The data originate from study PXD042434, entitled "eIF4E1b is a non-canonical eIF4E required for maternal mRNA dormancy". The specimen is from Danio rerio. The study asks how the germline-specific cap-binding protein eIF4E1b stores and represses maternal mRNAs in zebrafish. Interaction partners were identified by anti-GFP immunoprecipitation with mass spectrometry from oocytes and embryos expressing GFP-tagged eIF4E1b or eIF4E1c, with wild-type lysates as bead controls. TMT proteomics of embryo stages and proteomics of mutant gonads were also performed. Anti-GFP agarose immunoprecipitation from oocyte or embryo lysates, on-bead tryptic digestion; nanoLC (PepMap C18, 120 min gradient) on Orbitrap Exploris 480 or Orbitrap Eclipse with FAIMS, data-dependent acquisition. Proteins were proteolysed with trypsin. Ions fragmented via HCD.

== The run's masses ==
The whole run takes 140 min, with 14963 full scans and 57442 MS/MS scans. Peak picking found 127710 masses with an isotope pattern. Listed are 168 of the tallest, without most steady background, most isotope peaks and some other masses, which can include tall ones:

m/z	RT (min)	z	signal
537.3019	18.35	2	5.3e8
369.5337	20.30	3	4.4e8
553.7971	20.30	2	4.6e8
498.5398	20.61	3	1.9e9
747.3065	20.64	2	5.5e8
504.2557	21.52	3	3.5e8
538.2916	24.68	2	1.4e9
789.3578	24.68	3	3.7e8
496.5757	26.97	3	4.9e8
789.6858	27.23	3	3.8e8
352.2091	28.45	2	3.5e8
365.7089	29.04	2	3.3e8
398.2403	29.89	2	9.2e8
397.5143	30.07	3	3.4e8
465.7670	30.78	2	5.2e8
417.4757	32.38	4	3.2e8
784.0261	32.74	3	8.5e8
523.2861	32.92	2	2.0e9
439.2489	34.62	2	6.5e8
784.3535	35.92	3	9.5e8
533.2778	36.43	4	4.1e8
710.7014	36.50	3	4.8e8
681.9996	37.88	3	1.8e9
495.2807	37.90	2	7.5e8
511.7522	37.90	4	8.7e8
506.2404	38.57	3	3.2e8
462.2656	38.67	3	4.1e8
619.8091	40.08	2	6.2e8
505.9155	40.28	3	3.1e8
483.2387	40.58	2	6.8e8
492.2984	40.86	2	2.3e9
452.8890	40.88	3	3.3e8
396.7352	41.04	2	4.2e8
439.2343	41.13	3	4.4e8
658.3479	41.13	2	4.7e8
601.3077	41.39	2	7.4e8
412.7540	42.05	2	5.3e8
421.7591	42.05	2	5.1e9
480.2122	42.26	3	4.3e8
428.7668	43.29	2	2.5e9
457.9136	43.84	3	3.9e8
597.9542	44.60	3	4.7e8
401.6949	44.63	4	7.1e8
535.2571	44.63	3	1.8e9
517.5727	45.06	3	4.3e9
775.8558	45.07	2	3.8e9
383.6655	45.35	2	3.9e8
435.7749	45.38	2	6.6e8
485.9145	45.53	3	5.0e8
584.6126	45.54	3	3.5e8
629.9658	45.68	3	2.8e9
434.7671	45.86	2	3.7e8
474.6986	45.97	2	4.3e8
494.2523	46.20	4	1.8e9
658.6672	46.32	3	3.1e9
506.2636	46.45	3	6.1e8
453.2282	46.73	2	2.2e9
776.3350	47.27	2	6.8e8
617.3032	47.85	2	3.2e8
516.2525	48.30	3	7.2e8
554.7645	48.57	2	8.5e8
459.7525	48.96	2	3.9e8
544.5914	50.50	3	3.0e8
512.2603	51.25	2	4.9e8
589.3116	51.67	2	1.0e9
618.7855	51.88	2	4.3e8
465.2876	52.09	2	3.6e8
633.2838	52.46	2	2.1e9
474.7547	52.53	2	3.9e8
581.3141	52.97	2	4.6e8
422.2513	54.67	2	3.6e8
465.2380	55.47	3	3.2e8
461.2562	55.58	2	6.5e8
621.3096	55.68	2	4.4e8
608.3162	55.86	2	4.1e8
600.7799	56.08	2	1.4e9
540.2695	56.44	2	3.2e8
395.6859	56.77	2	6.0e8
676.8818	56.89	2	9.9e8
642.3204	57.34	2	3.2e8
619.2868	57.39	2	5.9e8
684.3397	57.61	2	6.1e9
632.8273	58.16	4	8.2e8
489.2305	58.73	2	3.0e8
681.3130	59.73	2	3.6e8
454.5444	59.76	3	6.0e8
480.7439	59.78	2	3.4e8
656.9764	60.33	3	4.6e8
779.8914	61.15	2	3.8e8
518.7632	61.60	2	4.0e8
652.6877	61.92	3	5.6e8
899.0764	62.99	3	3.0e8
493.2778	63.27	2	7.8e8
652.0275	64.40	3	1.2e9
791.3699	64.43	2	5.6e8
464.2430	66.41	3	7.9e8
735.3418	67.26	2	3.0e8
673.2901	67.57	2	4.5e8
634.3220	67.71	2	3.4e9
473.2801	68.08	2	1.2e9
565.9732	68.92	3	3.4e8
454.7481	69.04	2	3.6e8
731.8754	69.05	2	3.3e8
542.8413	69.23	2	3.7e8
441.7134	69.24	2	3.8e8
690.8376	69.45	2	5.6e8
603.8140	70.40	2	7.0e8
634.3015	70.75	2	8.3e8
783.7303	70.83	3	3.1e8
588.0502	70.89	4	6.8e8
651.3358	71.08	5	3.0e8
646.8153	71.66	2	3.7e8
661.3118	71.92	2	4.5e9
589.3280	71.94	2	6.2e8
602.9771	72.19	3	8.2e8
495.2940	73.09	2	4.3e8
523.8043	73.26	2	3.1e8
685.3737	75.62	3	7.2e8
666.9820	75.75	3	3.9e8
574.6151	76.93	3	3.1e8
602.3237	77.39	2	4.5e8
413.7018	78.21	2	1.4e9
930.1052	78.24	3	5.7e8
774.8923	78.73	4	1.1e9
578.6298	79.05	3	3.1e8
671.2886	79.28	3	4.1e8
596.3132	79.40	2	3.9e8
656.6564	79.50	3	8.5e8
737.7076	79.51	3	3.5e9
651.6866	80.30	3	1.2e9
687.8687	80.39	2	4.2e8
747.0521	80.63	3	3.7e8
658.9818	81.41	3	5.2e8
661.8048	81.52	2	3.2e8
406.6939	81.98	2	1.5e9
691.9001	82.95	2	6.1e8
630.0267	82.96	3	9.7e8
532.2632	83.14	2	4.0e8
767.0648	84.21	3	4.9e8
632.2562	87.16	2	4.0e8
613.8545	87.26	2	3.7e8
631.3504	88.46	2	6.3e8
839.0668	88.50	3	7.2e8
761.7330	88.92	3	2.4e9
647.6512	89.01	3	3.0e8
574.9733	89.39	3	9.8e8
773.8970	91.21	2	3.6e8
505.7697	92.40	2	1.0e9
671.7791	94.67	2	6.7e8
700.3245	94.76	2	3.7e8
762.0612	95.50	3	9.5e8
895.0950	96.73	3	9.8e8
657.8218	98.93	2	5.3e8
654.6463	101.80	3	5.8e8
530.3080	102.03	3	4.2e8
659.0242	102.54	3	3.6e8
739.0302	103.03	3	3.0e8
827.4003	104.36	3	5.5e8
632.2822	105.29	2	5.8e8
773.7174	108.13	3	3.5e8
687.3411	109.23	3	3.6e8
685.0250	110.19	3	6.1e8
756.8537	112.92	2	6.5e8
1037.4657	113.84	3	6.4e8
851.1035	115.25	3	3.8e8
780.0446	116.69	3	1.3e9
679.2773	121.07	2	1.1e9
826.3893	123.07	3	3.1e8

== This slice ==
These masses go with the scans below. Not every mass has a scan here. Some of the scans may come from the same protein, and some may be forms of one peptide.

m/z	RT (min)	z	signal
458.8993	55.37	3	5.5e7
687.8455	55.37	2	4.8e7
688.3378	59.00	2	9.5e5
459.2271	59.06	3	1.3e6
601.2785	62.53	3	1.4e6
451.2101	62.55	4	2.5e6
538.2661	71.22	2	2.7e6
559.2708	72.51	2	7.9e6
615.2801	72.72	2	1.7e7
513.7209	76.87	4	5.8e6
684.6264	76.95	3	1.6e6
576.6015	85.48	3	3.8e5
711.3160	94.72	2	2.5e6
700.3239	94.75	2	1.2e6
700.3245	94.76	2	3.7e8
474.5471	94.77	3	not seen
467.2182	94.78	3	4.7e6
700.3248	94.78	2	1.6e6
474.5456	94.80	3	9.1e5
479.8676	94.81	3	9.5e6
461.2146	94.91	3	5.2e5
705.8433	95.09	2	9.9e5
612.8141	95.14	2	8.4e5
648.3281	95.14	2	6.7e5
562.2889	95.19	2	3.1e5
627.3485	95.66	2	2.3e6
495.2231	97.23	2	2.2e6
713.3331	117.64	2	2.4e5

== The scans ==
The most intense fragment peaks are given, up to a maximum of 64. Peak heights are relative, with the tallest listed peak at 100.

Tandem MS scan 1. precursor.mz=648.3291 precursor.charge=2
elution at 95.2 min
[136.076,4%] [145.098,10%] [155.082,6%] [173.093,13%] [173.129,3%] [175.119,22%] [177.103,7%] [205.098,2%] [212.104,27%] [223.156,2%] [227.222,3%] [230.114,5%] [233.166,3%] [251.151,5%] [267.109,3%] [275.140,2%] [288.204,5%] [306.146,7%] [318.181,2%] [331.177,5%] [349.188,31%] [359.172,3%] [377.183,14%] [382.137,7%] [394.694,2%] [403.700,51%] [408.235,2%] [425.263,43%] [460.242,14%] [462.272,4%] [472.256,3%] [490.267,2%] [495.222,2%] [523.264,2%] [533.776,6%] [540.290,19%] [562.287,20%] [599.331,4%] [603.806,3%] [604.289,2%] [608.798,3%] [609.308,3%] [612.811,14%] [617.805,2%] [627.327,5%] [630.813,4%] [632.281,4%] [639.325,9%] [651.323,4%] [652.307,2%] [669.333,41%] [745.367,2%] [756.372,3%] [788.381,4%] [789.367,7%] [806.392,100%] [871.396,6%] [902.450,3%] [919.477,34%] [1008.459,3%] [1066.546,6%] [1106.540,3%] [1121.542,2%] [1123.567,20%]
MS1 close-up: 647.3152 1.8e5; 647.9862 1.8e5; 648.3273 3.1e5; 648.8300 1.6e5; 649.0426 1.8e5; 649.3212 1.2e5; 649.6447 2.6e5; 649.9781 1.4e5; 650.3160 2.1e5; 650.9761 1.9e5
Sequences that fit:
1. ATGFIHEDHLR: very high, 99%
Fragment ions: a2 = 145.10, b2-H2O = 155.08, b2 = 173.09, y1 = 175.12, int. GF-CO = 177.10, int. GF = 205.10, b3-H2O = 212.10, int. IH-CO = 223.16, b3 = 230.11, int. IH = 251.15, int. HE = 267.11, y2 = 288.20, int. TGF = 306.15, int. GFI = 318.18, a4 = 349.19, b4-H2O = 359.17, b4 = 377.18, int. HED = 382.14, y6-H2O++ = 394.69, y6++ = 403.70, y3-NH3 = 408.24, y3 = 425.26, y7++ = 460.24, a5 = 462.27, b5-H2O = 472.26, b5 = 490.27, int. IHED = 495.22, y4-NH3 = 523.26, y8++ = 533.78, y4 = 540.29, y9++ = 562.29, a6 = 599.33, y10-H2O++ = 603.81, y10++ = 612.81, b6 = 627.33, precursor-H2O++ = 639.33, y5-H2O = 651.32, y5-NH3 = 652.31, y5 = 669.33, b7 = 756.37, y6-H2O = 788.38, y6-NH3 = 789.37, y6 = 806.39, b8 = 871.40, y7-NH3 = 902.45, y7 = 919.48, b9 = 1008.46, y8 = 1066.55, y9-NH3 = 1106.54, b10 = 1121.54, y9 = 1123.57

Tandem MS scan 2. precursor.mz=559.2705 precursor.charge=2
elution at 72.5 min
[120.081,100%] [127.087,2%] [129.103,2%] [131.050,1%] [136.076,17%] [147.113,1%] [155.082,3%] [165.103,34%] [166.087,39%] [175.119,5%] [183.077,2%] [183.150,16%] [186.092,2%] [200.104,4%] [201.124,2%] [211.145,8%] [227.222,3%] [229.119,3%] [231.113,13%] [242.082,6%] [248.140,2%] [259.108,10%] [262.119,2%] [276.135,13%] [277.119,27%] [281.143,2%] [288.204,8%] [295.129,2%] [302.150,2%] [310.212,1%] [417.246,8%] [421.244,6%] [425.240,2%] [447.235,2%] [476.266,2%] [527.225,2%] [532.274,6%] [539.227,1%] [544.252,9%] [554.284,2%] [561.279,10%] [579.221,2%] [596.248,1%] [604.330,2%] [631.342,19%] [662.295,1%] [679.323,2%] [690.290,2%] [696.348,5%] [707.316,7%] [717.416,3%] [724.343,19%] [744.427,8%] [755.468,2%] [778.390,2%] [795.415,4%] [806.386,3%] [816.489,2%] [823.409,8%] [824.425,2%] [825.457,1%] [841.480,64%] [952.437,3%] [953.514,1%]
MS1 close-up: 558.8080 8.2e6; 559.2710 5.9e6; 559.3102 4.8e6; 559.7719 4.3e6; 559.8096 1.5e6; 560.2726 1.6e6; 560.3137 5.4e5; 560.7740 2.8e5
Sequences that fit:
1. KGNFNYVEF: very high, 99%
Fragment ions: immonium F = 120.08, immonium Y = 136.08, y1 = 166.09, int. VE-CO = 201.12, int. VE = 229.12, int. NF = 262.12, y2-H2O = 277.12, b5++ = 281.14, y2 = 295.13, b4 = 447.24, int. NFNY = 539.23, b5-NH3 = 544.25, b5 = 561.28, a6 = 696.35, b6-NH3 = 707.32, b6 = 724.34, a7 = 795.42, b7-NH3 = 806.39, b7 = 823.41

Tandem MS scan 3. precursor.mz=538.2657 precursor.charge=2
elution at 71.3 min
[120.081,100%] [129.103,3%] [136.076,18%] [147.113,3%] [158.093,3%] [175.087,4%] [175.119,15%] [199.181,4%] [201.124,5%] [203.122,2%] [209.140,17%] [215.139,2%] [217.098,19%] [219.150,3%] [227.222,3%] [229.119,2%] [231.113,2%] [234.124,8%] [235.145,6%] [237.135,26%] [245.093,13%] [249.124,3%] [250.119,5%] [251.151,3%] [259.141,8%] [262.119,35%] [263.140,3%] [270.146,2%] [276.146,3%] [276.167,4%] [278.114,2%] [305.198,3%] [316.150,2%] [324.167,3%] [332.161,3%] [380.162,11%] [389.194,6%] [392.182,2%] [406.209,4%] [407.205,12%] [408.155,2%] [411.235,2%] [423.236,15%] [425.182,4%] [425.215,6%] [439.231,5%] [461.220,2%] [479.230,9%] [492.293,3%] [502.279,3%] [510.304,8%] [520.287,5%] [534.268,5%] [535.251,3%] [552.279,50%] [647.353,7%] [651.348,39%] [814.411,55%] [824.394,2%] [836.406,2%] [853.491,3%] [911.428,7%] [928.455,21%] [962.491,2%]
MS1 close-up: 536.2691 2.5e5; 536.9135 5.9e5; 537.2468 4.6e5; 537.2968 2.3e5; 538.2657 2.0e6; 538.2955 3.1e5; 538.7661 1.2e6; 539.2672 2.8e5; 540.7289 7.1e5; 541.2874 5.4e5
Sequences that fit:
1. FNYVEFTR: very high, 99%
Fragment ions: immonium F = 120.08, immonium Y = 136.08, y1-NH3 = 158.09, y1 = 175.12, int. VE-CO = 201.12, int. VE = 229.12, int. FT-H2O = 231.11, a2 = 234.12, int. YV-CO = 235.15, b2-NH3 = 245.09, int. FT = 249.12, int. NY-CO = 250.12, y2-NH3 = 259.14, b2 = 262.12, int. YV = 263.14, y2 = 276.17, int. NY = 278.11, int. YVE = 392.18, y3-NH3 = 406.21, b3-NH3 = 408.16, y3 = 423.24, b3 = 425.18, y4-H2O = 534.27, y4-NH3 = 535.25, y4 = 552.28, y5 = 651.35, y6 = 814.41, y7-NH3 = 911.43, y7 = 928.46

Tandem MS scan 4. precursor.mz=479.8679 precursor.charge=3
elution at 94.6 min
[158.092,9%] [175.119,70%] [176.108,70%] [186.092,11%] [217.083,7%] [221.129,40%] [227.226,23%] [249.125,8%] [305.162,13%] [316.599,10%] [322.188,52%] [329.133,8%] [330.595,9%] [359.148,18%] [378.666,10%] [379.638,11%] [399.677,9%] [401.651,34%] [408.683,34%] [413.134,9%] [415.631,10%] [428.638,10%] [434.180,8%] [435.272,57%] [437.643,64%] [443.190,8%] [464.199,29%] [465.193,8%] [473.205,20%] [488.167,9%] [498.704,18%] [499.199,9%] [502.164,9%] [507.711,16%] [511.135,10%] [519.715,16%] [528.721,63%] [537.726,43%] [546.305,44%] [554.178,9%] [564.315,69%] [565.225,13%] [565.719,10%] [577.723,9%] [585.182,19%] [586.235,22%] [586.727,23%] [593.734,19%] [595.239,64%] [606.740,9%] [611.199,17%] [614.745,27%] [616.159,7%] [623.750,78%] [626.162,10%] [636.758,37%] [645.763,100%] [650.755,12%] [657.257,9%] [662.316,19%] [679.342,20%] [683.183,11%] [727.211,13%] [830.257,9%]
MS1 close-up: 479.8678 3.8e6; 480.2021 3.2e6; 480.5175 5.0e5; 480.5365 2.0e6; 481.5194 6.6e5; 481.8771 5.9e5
Sequences that fit:
1. FTDEEVDELFR and a calcium ion in place of two protons (+37.947 Da), position not fixed by the fragments: high, 90%
Fragment ions: y1-NH3 = 158.09, y1 = 175.12, int. TD = 217.08, a2 = 221.13, b2 = 249.13, y2-NH3 = 305.16, y2 = 322.19, y3 = 435.27, y7-H2O++ = 464.20, y7++ = 473.21, int. DEE[Cation:Ca]V = 511.14, y8-H2O++ = 528.72, y8++ = 537.73, y4-H2O = 546.31, y4 = 564.32, y9-H2O++ = 586.24, y9-NH3++ = 586.73, y9++ = 595.24, y10-H2O++ = 636.76, y10++ = 645.76, y5-NH3 = 662.32, y5 = 679.34

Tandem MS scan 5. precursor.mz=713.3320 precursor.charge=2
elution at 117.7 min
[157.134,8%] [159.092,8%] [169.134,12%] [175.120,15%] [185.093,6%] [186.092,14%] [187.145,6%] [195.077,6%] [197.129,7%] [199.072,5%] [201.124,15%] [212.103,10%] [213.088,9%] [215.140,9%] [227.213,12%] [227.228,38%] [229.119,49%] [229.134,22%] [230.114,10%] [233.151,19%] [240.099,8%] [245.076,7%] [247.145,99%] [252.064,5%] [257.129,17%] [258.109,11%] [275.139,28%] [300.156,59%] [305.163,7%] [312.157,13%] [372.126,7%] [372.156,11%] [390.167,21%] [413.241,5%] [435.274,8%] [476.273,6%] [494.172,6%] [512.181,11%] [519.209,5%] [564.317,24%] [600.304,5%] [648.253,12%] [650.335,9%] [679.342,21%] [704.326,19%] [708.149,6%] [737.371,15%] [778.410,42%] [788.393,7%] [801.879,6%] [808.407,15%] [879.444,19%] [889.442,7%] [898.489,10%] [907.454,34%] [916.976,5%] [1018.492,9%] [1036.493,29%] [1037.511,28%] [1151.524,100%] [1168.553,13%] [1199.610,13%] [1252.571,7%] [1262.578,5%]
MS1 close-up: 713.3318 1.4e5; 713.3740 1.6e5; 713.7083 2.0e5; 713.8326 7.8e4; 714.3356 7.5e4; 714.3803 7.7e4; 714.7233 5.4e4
Relative to scan 4, this peptide measures about 11.93 Da lighter. Shared peaks include scan 4's y1, y3, y4 and y5.
Sequences that fit:
1. [Delta:H(2)C(2)]-FTDEEVDELFR: high, 85%
Fragment ions: y1 = 175.12, int. EV-CO = 201.12, int. EV = 229.12, int. DE = 245.08, a2 = 247.15, b2-H2O = 257.13, b2 = 275.14, y2-NH3 = 305.16, b3-H2O = 372.16, b3 = 390.17, y3 = 435.27, b4 = 519.21, y4 = 564.32, b5 = 648.25, y5 = 679.34, precursor-H2O++ = 704.33, y6 = 778.41, y7-H2O = 889.44, y7 = 907.45, y8-H2O = 1018.49, y8 = 1036.49, y9 = 1151.52, y10 = 1252.57

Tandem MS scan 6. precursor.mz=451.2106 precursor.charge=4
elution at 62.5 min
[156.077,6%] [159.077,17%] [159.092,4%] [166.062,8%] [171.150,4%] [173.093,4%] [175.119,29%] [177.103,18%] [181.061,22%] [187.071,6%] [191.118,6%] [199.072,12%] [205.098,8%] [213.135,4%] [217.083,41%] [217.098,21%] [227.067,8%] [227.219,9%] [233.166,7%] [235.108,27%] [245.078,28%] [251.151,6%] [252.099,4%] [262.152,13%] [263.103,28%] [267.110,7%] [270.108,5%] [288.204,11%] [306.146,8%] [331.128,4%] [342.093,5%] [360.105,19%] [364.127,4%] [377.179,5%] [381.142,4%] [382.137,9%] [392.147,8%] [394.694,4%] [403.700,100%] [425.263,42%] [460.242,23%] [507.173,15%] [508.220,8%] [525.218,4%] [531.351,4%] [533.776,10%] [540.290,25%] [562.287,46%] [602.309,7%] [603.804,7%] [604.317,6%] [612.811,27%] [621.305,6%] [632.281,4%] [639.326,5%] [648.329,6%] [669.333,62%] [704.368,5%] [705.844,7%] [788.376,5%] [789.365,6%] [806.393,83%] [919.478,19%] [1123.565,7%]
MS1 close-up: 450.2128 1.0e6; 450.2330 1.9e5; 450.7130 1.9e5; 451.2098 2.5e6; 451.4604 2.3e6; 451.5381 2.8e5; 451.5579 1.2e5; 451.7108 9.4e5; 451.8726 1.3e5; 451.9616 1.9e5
Relative to scan 1, this peptide measures about 506.17 Da heavier. Shared peaks include scan 1's y6, y6++, y7, y7++, y8++, y9, y9++ and y10++.
Sequences that fit:
1. FDEDATGFIHEDHLR: very high, 99%
Fragment ions: int. TG = 159.08, int. AT = 173.09, y1 = 175.12, int. GF-CO = 177.10, int. DA = 187.07, int. GF = 205.10, y3++ = 213.14, int. DE-CO = 217.08, int. DE-H2O = 227.07, a2 = 235.11, int. DE = 245.08, int. IH = 251.15, b2 = 263.10, int. HE = 267.11, y2 = 288.20, int. TGF = 306.15, int. DED-H2O = 342.09, int. DED = 360.11, int. HED-H2O = 364.13, int. HED = 382.14, b3 = 392.15, y6-H2O++ = 394.69, y6++ = 403.70, y3 = 425.26, y7++ = 460.24, b4 = 507.17, y8++ = 533.78, y4 = 540.29, y9++ = 562.29, y10-H2O++ = 603.80, y10++ = 612.81, y11-H2O++ = 639.33, y11++ = 648.33, y5 = 669.33, y12++ = 705.84, y6-H2O = 788.38, y6-NH3 = 789.37, y6 = 806.39, y7 = 919.48, y9 = 1123.57

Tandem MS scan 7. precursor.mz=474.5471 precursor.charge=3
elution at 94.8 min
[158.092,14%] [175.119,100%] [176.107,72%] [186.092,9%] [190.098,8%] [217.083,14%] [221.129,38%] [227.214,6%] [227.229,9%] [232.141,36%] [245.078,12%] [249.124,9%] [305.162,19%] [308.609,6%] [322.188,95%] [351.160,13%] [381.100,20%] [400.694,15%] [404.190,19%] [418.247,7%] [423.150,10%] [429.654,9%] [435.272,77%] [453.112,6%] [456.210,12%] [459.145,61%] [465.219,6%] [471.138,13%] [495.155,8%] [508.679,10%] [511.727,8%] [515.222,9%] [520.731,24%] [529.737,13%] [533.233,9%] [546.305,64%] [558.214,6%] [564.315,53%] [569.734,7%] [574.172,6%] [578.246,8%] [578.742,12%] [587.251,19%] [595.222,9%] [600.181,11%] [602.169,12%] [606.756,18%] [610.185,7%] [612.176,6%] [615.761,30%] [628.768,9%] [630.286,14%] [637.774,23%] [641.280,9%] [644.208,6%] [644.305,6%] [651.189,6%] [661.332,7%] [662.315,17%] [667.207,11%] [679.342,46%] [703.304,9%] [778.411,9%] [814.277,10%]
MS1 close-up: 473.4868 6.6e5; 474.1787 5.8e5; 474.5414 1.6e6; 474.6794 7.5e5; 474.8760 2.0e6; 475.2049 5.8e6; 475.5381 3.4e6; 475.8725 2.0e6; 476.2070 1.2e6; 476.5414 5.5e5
Relative to scan 5, the neutral mass is about 4.03 Da lighter. The peaks in common include scan 5's y1, y3 and y4.
Sequences that fit:
1. FTDEEVDELFR with a sodium ion in place of a proton (+21.982 Da); the site is not settled: high, 90%
Fragment ions: y1-NH3 = 158.09, y1 = 175.12, int. TD = 217.08, a2 = 221.13, int. DE = 245.08, b2 = 249.12, y2-NH3 = 305.16, y2 = 322.19, y5++ = 351.16, y6++ = 400.69, y3-NH3 = 418.25, y3 = 435.27, y7-H2O++ = 456.21, y7++ = 465.22, y8-H2O++ = 520.73, y8++ = 529.74, y4-H2O = 546.31, y4 = 564.32, y9-H2O++ = 578.25, y9-NH3++ = 578.74, y9++ = 587.25, y10-H2O++ = 628.77, y10++ = 637.77, b6-H2O = 703.30

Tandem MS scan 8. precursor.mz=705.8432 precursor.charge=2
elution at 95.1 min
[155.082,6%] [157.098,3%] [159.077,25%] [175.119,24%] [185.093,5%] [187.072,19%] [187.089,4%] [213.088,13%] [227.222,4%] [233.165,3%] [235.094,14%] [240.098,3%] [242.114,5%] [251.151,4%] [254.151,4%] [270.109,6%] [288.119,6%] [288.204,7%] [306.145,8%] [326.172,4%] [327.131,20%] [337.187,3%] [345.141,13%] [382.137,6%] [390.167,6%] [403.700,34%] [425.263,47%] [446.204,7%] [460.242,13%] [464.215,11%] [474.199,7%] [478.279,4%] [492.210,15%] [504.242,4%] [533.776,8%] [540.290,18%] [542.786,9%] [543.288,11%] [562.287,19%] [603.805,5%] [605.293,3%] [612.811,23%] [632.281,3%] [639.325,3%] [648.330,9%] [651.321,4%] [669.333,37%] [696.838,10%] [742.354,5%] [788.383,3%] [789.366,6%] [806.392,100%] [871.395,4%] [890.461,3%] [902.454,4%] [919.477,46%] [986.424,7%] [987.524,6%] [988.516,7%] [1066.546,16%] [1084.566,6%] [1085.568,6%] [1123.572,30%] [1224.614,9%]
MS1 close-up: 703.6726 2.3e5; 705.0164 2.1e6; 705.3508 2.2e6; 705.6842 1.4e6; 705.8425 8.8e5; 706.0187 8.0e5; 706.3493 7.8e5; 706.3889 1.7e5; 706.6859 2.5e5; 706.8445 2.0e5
Compared with scan 1, this peptide measures about 115.03 Da heavier. The peaks in common include scan 1's y6++, y7, y7++, y8, y8++, y9, y9++ and y10++. Moved by the same mass: scan 1's b2 to 288.12 (b3 here), b3 to 345.14 (b4 here), b4 to 492.21 (b5 here), b5 to 605.29 (b6 here), b6 to 742.35 (b7 here).
Sequences that fit:
1. DATGFIHEDHLR: very high, 99%
Fragment ions: a2 = 159.08, y1 = 175.12, b2 = 187.07, int. IH = 251.15, b3-H2O = 270.11, b3 = 288.12, y2 = 288.20, int. TGF = 306.15, b4-H2O = 327.13, b4 = 345.14, int. HED = 382.14, y6++ = 403.70, y3 = 425.26, y7++ = 460.24, a5 = 464.22, b5-H2O = 474.20, b5 = 492.21, y8++ = 533.78, y4 = 540.29, y9++ = 562.29, y10-H2O++ = 603.81, b6 = 605.29, y10++ = 612.81, y11-H2O++ = 639.33, y11++ = 648.33, y5-H2O = 651.32, y5 = 669.33, precursor-H2O++ = 696.84, b7 = 742.35, y6-H2O = 788.38, y6-NH3 = 789.37, y6 = 806.39, b8 = 871.40, y7-NH3 = 902.45, y7 = 919.48, b9 = 986.42, y8 = 1066.55, y9 = 1123.57, y10 = 1224.61

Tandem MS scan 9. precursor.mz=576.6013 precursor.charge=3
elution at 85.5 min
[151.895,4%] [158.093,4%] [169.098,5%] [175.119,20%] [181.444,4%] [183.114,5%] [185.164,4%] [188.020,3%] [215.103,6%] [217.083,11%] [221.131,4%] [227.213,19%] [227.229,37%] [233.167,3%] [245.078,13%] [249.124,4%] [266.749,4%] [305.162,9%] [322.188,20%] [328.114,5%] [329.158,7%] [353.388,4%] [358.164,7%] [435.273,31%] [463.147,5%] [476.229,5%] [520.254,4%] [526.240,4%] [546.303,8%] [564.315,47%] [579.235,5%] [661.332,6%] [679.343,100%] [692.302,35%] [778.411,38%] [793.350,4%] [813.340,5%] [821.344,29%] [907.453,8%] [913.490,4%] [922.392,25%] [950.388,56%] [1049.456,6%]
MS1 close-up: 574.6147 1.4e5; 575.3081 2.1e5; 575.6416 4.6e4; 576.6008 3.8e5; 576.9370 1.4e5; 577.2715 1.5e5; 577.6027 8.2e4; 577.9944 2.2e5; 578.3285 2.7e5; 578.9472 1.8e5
Compared with scan 4, this peptide measures about 290.20 Da heavier. The peaks in common include scan 4's y1, y2, y3, y4 and y5.
Sequences that fit:
1. GDRFTDEEVDELFR: very high, 99%
Fragment ions: y1-NH3 = 158.09, y1 = 175.12, int. VD = 215.10, int. TD = 217.08, int. FT-CO = 221.13, int. DE = 245.08, int. FT = 249.12, y2-NH3 = 305.16, y2 = 322.19, b3 = 329.16, int. EEV = 358.16, y3 = 435.27, b4 = 476.23, int. DRFT = 520.25, y4-H2O = 546.30, y4 = 564.32, y5-H2O = 661.33, y5 = 679.34, b6 = 692.30, y6 = 778.41, a7 = 793.35, b7 = 821.34, y7 = 907.45, a8 = 922.39, b8 = 950.39, b9 = 1049.46

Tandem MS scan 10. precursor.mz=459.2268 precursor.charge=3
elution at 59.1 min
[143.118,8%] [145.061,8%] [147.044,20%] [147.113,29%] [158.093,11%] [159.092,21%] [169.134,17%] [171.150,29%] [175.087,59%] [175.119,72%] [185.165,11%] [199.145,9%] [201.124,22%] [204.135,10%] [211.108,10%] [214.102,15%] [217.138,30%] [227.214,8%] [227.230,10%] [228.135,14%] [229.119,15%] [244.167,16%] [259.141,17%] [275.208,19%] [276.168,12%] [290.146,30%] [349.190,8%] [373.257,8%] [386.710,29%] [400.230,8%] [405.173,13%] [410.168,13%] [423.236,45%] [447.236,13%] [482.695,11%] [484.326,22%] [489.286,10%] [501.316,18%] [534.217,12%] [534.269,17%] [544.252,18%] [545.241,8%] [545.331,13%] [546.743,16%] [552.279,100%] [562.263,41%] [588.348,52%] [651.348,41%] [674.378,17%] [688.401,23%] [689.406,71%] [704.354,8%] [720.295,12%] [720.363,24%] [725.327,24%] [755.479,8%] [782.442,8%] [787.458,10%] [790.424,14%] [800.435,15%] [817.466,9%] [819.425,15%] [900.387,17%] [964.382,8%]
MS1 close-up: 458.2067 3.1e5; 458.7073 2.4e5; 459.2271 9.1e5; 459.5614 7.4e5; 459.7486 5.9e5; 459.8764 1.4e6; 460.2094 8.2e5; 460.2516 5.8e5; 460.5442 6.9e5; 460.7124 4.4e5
Against scan 3, the neutral mass is about 300.14 Da heavier. Recurring here: scan 3's y1, y2, y3, y4 and y5. Shifted by that mass: that scan's b2 to 562.26 (b5 here), b3 to 725.33 (b6 here).
Sequences that fit:
1. KGNFN[Deamidated]YVEFTR: high, 85%
2. KGN[Deamidated]FNYVEFTR: very low, 15%
Fragment ions for the first candidate: y1-NH3 = 158.09, y1 = 175.12, y2-NH3 = 259.14, y2 = 276.17, y3 = 423.24, b4 = 447.24, y4-H2O = 534.27, b5-H2O = 544.25, b5-NH3 = 545.24, y4 = 552.28, b5 = 562.26, y5 = 651.35, b6 = 725.33

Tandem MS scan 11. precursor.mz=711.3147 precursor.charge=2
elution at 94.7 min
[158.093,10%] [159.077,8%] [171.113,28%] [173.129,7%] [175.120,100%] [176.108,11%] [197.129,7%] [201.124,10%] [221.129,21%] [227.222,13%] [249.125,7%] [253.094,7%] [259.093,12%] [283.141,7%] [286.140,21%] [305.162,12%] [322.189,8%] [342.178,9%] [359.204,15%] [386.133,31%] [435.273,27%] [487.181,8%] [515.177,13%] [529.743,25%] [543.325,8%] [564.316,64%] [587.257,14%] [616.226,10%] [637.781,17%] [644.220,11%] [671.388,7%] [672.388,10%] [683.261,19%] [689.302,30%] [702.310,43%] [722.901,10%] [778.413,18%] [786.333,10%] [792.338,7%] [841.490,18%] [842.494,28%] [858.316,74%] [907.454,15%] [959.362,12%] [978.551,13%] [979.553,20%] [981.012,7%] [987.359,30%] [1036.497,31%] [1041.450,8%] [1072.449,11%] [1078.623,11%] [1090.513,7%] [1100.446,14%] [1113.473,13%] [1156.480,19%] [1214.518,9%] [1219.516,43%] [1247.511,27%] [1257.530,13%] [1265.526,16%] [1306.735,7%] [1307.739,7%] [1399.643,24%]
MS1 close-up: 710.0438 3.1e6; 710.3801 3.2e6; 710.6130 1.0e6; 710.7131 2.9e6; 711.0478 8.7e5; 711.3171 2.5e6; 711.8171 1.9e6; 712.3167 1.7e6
Same neutral mass as scan 7, at another charge and at about the same time. A modification may sit on another residue here, which would move the fragments between the two sites. The peaks in common include scan 7's b2, y1, y2, y3, y4, y9++ and y10++.
Sequences that fit:
1. FTDEEVDELFR with a sodium ion in place of a proton (+21.982 Da); the site is not settled: high, 90%
Fragment ions: y1-NH3 = 158.09, y1 = 175.12, a2 = 221.13, b2 = 249.13, int. EE = 259.09, y2-NH3 = 305.16, y2 = 322.19, b3 = 386.13, y3 = 435.27, a4 = 487.18, b4 = 515.18, y4 = 564.32, y9++ = 587.26, a5 = 616.23, y10++ = 637.78, b5 = 644.22, precursor-H2O++ = 702.31, y6 = 778.41, b7 = 858.32, y7 = 907.45, a8 = 959.36, b8 = 987.36, y8 = 1036.50, a9 = 1072.45, b9 = 1100.45, y9-NH3 = 1156.48, a10 = 1219.52, b10 = 1247.51, y10-NH3 = 1257.53

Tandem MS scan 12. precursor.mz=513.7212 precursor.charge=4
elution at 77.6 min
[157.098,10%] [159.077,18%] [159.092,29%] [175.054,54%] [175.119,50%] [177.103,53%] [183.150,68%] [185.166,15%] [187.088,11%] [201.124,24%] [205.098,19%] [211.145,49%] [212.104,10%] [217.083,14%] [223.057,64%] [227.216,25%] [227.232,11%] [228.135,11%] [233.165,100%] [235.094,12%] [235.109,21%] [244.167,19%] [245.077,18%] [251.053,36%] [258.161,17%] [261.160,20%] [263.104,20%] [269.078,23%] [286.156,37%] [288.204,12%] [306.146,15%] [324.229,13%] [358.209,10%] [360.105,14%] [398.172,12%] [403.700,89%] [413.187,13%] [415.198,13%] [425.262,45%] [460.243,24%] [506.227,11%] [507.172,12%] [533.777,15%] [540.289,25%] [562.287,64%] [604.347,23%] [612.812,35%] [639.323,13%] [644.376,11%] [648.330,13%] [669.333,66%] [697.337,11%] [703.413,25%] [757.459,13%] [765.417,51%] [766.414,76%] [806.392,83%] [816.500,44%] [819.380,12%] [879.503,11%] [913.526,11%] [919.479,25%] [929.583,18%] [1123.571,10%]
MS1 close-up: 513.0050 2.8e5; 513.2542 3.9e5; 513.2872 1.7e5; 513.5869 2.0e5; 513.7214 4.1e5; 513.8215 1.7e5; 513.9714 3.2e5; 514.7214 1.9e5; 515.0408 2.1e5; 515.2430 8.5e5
Against scan 6, the neutral mass is about 250.04 Da heavier. The peaks in common include scan 6's y6++, y7, y7++, y8++, y9, y9++, y10++ and y11++.
Sequences that fit:
1. TC[+45.9877]FDEDATGFIHEDHLR: high, 90%
Fragment ions: y1 = 175.12, a2 = 223.06, b2 = 251.05, y2 = 288.20, int. TGF = 306.15, int. DED = 360.11, y6++ = 403.70, y3 = 425.26, y7++ = 460.24, int. FDED = 507.17, y8++ = 533.78, y4 = 540.29, y9++ = 562.29, y10++ = 612.81, y11-H2O++ = 639.32, y11++ = 648.33, y5 = 669.33, y6 = 806.39, y7 = 919.48, y9 = 1123.57

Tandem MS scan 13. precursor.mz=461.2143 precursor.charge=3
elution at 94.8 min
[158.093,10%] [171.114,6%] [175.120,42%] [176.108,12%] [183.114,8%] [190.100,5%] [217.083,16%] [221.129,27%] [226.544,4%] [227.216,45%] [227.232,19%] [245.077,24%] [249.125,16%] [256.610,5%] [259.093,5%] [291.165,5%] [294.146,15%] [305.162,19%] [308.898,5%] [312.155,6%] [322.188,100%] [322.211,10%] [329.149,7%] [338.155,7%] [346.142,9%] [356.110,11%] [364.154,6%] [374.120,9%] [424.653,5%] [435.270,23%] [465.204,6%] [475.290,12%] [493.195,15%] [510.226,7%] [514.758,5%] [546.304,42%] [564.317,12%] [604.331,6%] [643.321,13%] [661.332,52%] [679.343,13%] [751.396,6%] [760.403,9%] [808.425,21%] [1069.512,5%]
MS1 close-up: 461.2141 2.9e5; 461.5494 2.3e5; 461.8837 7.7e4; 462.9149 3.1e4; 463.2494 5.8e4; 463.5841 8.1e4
Sequences that fit: not identified

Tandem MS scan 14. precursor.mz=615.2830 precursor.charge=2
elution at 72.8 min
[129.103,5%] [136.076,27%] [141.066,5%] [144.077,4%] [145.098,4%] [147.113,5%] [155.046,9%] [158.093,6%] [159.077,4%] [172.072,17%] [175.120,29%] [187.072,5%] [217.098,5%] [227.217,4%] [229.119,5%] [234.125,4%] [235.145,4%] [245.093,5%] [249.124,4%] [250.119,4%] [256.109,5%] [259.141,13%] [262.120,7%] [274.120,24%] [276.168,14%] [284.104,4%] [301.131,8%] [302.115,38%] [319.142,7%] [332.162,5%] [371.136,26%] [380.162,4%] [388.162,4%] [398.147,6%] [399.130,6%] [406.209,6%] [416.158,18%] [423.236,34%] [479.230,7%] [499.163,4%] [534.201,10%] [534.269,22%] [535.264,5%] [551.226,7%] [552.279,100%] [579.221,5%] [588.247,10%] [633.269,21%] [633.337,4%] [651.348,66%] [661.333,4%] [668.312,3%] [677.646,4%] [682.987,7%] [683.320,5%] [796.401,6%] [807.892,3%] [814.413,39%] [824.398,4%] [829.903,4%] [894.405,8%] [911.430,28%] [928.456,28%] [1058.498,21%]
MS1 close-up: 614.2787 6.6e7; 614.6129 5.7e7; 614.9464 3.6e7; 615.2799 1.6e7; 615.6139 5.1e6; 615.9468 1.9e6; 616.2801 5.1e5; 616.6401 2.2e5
Compared with scan 3, the neutral mass is about 154.03 Da heavier. The peaks in common include that scan's y1, y2, y3, y4, y5 and y6. Shifted by that mass: that scan's b2 to 416.16 (b4 here), b3 to 579.22 (b5 here).
Sequences that fit:
1. GNFN[Ammonia-loss]YVEFTR: moderate, 75%
Fragment ions: immonium Y = 136.08, a2 = 144.08, b2-NH3 = 155.05, y1-NH3 = 158.09, b2 = 172.07, y1 = 175.12, int. FN[Ammonia-loss]-CO = 217.10, int. VE = 229.12, int. NF-CO = 234.13, int. FN[Ammonia-loss] = 245.09, int. FT = 249.12, y2-NH3 = 259.14, int. NF = 262.12, y2 = 276.17, b3-H2O = 301.13, b3-NH3 = 302.12, b3 = 319.14, a4 = 388.16, b4-H2O = 398.15, b4-NH3 = 399.13, y3-NH3 = 406.21, b4 = 416.16, y3 = 423.24, y4-H2O = 534.27, a5 = 551.23, y4 = 552.28, b5 = 579.22, y5-H2O = 633.34, y5 = 651.35, y6-H2O = 796.40, y6 = 814.41, y7-NH3 = 894.41, y7 = 911.43, y8 = 1058.50

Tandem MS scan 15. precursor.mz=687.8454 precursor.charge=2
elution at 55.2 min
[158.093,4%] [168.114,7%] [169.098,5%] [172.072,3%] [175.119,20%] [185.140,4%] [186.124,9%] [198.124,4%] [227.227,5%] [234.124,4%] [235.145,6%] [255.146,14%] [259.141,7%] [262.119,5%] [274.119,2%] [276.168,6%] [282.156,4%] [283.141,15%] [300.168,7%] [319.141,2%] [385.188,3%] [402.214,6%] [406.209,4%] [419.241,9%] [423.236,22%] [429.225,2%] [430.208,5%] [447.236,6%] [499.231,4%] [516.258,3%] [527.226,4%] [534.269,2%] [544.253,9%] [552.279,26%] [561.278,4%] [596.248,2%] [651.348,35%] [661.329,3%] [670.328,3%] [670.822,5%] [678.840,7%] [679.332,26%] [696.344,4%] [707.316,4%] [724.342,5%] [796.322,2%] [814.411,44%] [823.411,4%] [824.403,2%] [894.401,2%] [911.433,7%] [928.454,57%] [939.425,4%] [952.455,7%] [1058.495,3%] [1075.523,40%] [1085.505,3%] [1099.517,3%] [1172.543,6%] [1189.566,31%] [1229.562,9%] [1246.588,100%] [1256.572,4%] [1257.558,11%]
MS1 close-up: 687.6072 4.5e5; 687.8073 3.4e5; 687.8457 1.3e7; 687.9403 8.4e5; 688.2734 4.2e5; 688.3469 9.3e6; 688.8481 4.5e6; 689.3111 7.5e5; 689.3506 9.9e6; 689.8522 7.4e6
Relative to scan 10, the neutral mass is about 0.98 Da lighter. Shared peaks include scan 10's b4, y1, y2, y3, y4 and y5. Shifted by that mass: scan 10's b5 to 561.28, b6 to 724.34.
Sequences that fit:
1. KGNFNYVEFTR: very high, 99%
Fragment ions: y1-NH3 = 158.09, b2-H2O = 168.11, b2-NH3 = 169.10, int. GN = 172.07, y1 = 175.12, b2 = 186.12, int. NF-CO = 234.12, y2-NH3 = 259.14, int. NF = 262.12, y2 = 276.17, b3-H2O = 282.16, b3-NH3 = 283.14, b3 = 300.17, int. GNF = 319.14, y3-NH3 = 406.21, a4 = 419.24, y3 = 423.24, b4-H2O = 429.23, b4-NH3 = 430.21, b4 = 447.24, y4-H2O = 534.27, b5-NH3 = 544.25, y4 = 552.28, b5 = 561.28, y5 = 651.35, precursor-H2O++ = 678.84, precursor-NH3++ = 679.33, a6 = 696.34, b6-NH3 = 707.32, b6 = 724.34, y6 = 814.41, b7 = 823.41, y7-NH3 = 911.43, y7 = 928.45, b8 = 952.46, y8-NH3 = 1058.50, y8 = 1075.52, b9 = 1099.52, y9-NH3 = 1172.54, y9 = 1189.57, y10-NH3 = 1229.56, y10 = 1246.59

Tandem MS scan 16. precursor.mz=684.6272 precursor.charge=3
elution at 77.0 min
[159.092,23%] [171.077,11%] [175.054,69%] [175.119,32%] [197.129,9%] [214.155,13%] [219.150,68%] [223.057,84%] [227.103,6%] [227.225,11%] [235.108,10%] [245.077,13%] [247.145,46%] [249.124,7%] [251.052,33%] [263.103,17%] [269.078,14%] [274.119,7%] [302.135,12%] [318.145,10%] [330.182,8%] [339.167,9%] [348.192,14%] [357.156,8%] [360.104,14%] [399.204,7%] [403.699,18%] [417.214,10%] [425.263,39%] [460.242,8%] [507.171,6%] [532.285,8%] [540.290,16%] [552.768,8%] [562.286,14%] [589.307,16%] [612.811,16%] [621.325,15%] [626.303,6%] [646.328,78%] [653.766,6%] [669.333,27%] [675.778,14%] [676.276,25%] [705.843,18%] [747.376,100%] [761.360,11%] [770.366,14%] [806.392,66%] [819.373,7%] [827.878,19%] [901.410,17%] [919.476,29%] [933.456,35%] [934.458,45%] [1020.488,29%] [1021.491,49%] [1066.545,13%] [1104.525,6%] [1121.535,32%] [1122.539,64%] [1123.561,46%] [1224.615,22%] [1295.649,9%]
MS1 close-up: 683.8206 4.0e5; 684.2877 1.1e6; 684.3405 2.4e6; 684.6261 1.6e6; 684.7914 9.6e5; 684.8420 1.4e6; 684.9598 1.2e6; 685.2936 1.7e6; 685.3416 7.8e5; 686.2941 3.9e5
Same neutral mass as scan 12, in a different charge state. Shared peaks include that scan's y5, y6, y6++, y7, y7++, y9, y9++ and y10++.
Sequences that fit:
1. TC[+45.9877]FDEDATGFIHEDHLR: high, 90%
Fragment ions: y1 = 175.12, a2 = 223.06, b2 = 251.05, int. DED = 360.10, y6++ = 403.70, y3 = 425.26, y7++ = 460.24, int. FDED = 507.17, y4 = 540.29, y9++ = 562.29, y10++ = 612.81, y5 = 669.33, y12++ = 705.84, y13-H2O++ = 761.36, y13++ = 770.37, y6 = 806.39, y14++ = 827.88, y15++ = 901.41, y7 = 919.48, y8 = 1066.55, y9 = 1123.56, y10 = 1224.62, y11 = 1295.65

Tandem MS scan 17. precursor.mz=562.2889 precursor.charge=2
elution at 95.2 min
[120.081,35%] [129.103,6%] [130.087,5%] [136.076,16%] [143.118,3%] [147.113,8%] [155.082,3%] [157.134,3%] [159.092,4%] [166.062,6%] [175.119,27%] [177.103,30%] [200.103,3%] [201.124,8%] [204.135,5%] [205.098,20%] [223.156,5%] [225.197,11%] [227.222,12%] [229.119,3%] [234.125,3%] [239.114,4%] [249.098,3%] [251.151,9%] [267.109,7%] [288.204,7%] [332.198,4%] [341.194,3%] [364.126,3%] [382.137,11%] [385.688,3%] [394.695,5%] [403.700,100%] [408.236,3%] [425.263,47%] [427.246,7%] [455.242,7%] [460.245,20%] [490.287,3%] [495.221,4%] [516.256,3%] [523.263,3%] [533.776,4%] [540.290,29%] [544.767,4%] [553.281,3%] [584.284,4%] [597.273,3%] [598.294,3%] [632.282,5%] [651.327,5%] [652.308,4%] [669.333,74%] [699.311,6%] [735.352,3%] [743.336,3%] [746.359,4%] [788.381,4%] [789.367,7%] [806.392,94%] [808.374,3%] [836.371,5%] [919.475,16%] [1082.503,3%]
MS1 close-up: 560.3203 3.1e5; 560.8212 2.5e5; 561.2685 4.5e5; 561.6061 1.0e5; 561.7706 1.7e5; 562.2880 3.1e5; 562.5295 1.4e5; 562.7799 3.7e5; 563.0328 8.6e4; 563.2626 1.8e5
Relative to scan 1, the neutral mass is about 172.08 Da lighter. Recurring here: scan 1's y3, y4, y5, y6, y6++, y7, y7++ and y8++. Shifted by that mass: that scan's b4 to 205.10 (b2 here), b6 to 455.24 (b4 here), b7 to 584.28 (b5 here), b8 to 699.31 (b6 here), b9 to 836.37 (b7 here).
Sequences that fit:
1. GFIHEDHLR: very high, 99%
Fragment ions: immonium F = 120.08, y1 = 175.12, a2 = 177.10, b2 = 205.10, int. IH-CO = 223.16, int. HE-CO = 239.11, int. HE-H2O = 249.10, int. IH = 251.15, int. HE = 267.11, y2 = 288.20, int. HED-H2O = 364.13, int. HED = 382.14, y6-H2O++ = 394.70, y6++ = 403.70, y3-NH3 = 408.24, y3 = 425.26, a4 = 427.25, b4 = 455.24, y7++ = 460.25, int. IHED = 495.22, y4-NH3 = 523.26, y8++ = 533.78, y4 = 540.29, precursor-H2O++ = 553.28, b5 = 584.28, y5-H2O = 651.33, y5-NH3 = 652.31, y5 = 669.33, b6 = 699.31, y6-H2O = 788.38, y6-NH3 = 789.37, y6 = 806.39, a7 = 808.37, b7 = 836.37, y7 = 919.48

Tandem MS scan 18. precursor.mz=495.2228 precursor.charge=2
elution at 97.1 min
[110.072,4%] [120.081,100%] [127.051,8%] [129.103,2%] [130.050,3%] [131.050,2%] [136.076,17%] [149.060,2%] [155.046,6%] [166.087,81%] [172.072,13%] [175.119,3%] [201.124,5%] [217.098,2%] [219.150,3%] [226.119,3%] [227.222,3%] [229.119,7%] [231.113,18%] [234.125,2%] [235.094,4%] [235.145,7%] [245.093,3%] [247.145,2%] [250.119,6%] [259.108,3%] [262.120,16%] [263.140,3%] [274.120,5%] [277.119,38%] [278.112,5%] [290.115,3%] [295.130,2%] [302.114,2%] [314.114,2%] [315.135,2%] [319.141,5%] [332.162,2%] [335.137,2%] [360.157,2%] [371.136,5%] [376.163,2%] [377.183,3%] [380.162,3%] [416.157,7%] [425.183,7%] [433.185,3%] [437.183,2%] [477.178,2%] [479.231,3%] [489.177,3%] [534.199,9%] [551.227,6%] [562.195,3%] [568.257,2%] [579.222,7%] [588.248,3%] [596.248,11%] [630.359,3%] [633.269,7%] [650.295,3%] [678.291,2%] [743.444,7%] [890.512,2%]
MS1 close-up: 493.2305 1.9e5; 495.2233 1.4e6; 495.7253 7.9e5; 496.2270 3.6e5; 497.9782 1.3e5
Relative to scan 2, the neutral mass is about 128.10 Da lighter. The peaks in common include scan 2's y1 and y2. Shifted by that mass: that scan's b4 to 319.14 (b3 here), b5 to 433.19 (b4 here), b6 to 596.25 (b5 here).
Sequences that fit:
1. GNFNYVEF: very high, 99%
Fragment ions: immonium F = 120.08, immonium Y = 136.08, b2-NH3 = 155.05, y1 = 166.09, b2 = 172.07, int. VE-CO = 201.12, int. VE = 229.12, int. NF-CO = 234.13, int. YV-CO = 235.15, int. NY-CO = 250.12, int. NF = 262.12, int. YV = 263.14, y2-H2O = 277.12, int. NY = 278.11, y2 = 295.13, b3-NH3 = 302.11, b3 = 319.14, int. NFN = 376.16, int. NYV = 377.18, b4-NH3 = 416.16, int. FNY = 425.18, b4 = 433.19, a5 = 568.26, b5-NH3 = 579.22, b5 = 596.25, b6-NH3 = 678.29

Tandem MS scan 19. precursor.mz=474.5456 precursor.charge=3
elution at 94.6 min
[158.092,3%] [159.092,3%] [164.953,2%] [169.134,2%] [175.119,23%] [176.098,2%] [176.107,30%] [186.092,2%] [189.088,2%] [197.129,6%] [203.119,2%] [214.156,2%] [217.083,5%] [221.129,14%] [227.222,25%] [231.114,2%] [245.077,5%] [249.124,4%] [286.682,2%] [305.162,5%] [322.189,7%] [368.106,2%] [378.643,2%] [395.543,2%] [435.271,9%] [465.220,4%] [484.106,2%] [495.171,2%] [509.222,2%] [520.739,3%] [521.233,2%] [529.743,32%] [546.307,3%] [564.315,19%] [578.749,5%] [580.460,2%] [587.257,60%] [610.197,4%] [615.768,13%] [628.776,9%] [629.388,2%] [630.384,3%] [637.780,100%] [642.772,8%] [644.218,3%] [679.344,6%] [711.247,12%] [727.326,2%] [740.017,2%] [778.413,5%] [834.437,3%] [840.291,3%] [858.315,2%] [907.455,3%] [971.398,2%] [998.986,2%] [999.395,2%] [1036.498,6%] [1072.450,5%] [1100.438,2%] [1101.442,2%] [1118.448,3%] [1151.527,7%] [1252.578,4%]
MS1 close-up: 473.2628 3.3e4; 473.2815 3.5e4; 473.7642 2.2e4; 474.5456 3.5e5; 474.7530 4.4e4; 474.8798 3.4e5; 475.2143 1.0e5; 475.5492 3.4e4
The same neutral mass as scan 11, at another charge and at about the same time. A modification may sit on another residue here, which would move the fragments between the two sites. Recurring here: that scan's b9, y1, y2, y3, y4, y6, y9++ and y10++.
Sequences that fit:
1. FTDEEVDELFR and a sodium ion in place of a proton (+21.982 Da), position not fixed by the fragments: high, 90%
Fragment ions: y1-NH3 = 158.09, y1 = 175.12, int. TD-CO = 189.09, int. TD = 217.08, a2 = 221.13, b2-H2O = 231.11, int. DE = 245.08, b2 = 249.12, y2-NH3 = 305.16, y2 = 322.19, y3 = 435.27, y7++ = 465.22, int. DEE[Cation:Na]V = 495.17, y8-H2O++ = 520.74, y8-NH3++ = 521.23, y8++ = 529.74, y4-H2O = 546.31, y4 = 564.32, y9-NH3++ = 578.75, y9++ = 587.26, y10-H2O++ = 628.78, y10++ = 637.78, b5 = 644.22, y5 = 679.34, y6 = 778.41, b7 = 858.32, a9 = 1072.45, b9 = 1100.44, b9 13C = 1101.44

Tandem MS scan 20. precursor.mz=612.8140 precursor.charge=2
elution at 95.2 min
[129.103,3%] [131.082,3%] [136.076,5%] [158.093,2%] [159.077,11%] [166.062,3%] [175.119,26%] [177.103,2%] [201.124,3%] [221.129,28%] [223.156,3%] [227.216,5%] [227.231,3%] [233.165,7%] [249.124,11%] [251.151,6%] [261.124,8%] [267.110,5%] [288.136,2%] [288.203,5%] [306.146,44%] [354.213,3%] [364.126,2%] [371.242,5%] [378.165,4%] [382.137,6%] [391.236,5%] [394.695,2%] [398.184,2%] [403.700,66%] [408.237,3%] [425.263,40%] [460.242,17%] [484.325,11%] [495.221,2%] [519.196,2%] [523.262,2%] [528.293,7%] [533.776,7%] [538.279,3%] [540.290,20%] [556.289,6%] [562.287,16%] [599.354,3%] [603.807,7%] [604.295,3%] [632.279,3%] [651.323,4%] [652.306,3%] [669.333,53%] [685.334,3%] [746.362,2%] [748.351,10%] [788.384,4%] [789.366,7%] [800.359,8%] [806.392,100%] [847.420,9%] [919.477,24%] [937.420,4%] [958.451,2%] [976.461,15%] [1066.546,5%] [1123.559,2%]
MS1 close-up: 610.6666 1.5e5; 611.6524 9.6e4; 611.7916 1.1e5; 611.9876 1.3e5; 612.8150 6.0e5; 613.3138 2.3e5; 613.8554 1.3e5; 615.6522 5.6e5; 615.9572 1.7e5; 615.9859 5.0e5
Compared with scan 1, the neutral mass is about 71.03 Da lighter. The two peak together, so the shorter may have broken off the longer in the ion source. Recurring here: that scan's y6, y6++, y7, y7++, y8, y8++, y9 and y9++. Shifted by that mass: scan 1's b4 to 306.15 (b3 here), b6 to 556.29 (b5 here), b7 to 685.33 (b6 here), b8 to 800.36 (b7 here), b9 to 937.42 (b8 here).
Sequences that fit:
1. TGFIHEDHLR: very high, 99%
Fragment ions: a2 = 131.08, y1-NH3 = 158.09, b2 = 159.08, y1 = 175.12, int. IH-CO = 223.16, int. IH = 251.15, int. HE = 267.11, b3-H2O = 288.14, y2 = 288.20, b3 = 306.15, int. HED-H2O = 364.13, int. HED = 382.14, y6-H2O++ = 394.70, y6++ = 403.70, y3-NH3 = 408.24, y3 = 425.26, y7++ = 460.24, int. IHED = 495.22, int. HEDH = 519.20, y4-NH3 = 523.26, a5 = 528.29, y8++ = 533.78, b5-H2O = 538.28, y4 = 540.29, b5 = 556.29, y9++ = 562.29, precursor-H2O++ = 603.81, precursor-NH3++ = 604.30, y5-H2O = 651.32, y5-NH3 = 652.31, y5 = 669.33, b6 = 685.33, y6-H2O = 788.38, y6-NH3 = 789.37, b7 = 800.36, y6 = 806.39, y7 = 919.48, b8 = 937.42, y8 = 1066.55, y9 = 1123.56

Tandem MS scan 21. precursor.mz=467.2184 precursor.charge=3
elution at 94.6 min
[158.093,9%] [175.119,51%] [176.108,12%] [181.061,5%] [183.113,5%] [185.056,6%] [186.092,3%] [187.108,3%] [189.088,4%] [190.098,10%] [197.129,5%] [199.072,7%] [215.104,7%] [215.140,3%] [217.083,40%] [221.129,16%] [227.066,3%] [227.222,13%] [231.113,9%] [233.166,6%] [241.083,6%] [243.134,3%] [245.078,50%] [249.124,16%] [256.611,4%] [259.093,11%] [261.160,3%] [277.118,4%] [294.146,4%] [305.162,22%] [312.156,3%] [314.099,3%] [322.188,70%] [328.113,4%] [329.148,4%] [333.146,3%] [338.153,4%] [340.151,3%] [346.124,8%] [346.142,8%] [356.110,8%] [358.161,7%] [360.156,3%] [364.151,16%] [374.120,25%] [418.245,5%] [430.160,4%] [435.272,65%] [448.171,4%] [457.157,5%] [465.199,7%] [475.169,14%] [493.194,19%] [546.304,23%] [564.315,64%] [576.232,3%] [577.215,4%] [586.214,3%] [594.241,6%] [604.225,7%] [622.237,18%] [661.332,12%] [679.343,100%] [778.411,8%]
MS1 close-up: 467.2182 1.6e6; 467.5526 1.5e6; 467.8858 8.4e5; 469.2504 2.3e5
Against scan 11, this peptide measures about 21.98 Da lighter. Recurring here: scan 11's b2, y1, y2, y3, y4 and y6. Shifted by that mass: scan 11's b3 to 364.15, b4 to 493.19, b5 to 622.24.
Sequences that fit:
1. FTDEEVDELFR: very high, 99%
Fragment ions: y1-NH3 = 158.09, y1 = 175.12, int. VD-CO = 187.11, int. TD-CO = 189.09, int. TD-H2O = 199.07, int. VD = 215.10, int. EL-CO = 215.14, int. TD = 217.08, a2 = 221.13, int. DE-H2O = 227.07, b2-H2O = 231.11, int. LF-CO = 233.17, int. EE-H2O = 241.08, int. EL = 243.13, int. DE = 245.08, b2 = 249.12, int. EE = 259.09, int. LF = 261.16, y2-NH3 = 305.16, y2 = 322.19, int. TDE-H2O = 328.11, int. EEV-H2O = 340.15, int. TDE = 346.12, b3-H2O = 346.14, int. DEE-H2O = 356.11, int. EEV = 358.16, b3 = 364.15, int. DEE = 374.12, y3-NH3 = 418.25, y3 = 435.27, a4 = 465.20, int. TDEE = 475.17, b4 = 493.19, y4-H2O = 546.30, y4 = 564.32, a5 = 594.24, b5-H2O = 604.23, b5 = 622.24, y5-H2O = 661.33, y5 = 679.34, y6 = 778.41

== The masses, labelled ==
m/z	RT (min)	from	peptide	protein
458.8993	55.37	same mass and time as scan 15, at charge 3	KGNFNYVEFTR	myl9a
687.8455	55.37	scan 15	KGNFNYVEFTR	myl9a
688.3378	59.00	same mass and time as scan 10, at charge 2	KGNFN[Deamidated]YVEFTR (site uncertain)	myl9a
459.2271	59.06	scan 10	KGNFN[Deamidated]YVEFTR (site uncertain)	myl9a
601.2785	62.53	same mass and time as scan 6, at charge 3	FDEDATGFIHEDHLR	myl9a
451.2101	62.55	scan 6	FDEDATGFIHEDHLR	myl9a
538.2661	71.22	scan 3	FNYVEFTR	myl9a
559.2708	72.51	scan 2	KGNFNYVEF	myl9a
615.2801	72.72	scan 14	GNFN[Ammonia-loss]YVEFTR (uncertain)	myl9a, if the peptide is right
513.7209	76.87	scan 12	TC[+45.9877]FDEDATGFIHEDHLR	myl9a
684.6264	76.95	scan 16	TC[+45.9877]FDEDATGFIHEDHLR	myl9a
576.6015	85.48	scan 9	GDRFTDEEVDELFR	myl9a
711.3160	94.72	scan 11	FTDEEVDELFR and a sodium ion in place of a proton (+21.982 Da), position not fixed by the fragments	myl9a
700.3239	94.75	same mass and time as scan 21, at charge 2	FTDEEVDELFR	myl9a
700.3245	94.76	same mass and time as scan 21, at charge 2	FTDEEVDELFR	myl9a
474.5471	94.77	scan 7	FTDEEVDELFR and a sodium ion in place of a proton (+21.982 Da), position not fixed by the fragments	myl9a
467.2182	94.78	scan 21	FTDEEVDELFR	myl9a
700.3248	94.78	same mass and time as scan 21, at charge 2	FTDEEVDELFR	myl9a
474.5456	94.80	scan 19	FTDEEVDELFR plus a sodium ion in place of a proton (+21.982 Da), site not determined	myl9a
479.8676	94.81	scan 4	FTDEEVDELFR, carrying a calcium ion in place of two protons (+37.947 Da) at an undetermined site	myl9a
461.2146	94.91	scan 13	unassigned	-
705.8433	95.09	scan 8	DATGFIHEDHLR	myl9a
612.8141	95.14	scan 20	TGFIHEDHLR	myl9a
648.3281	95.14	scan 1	ATGFIHEDHLR	myl9a
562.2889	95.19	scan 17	GFIHEDHLR	myl9a
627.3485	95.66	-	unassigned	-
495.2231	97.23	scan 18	GNFNYVEF	myl9a
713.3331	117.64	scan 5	[Delta:H(2)C(2)]-FTDEEVDELFR	myl9a

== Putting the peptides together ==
- Scans 1, 2, 3, 4, 5, 6, 7, 8, 9, 10, 11, 12, 15, 16, 17, 18, 19, 20 and 21: 12 peptides of Uncharacterized protein isoform X1 (myl9a, A0AC58IJP4). These scans cover residues 109-125, 132-145 and 152-162 of its 174 residues. Scan 14 may belong here too.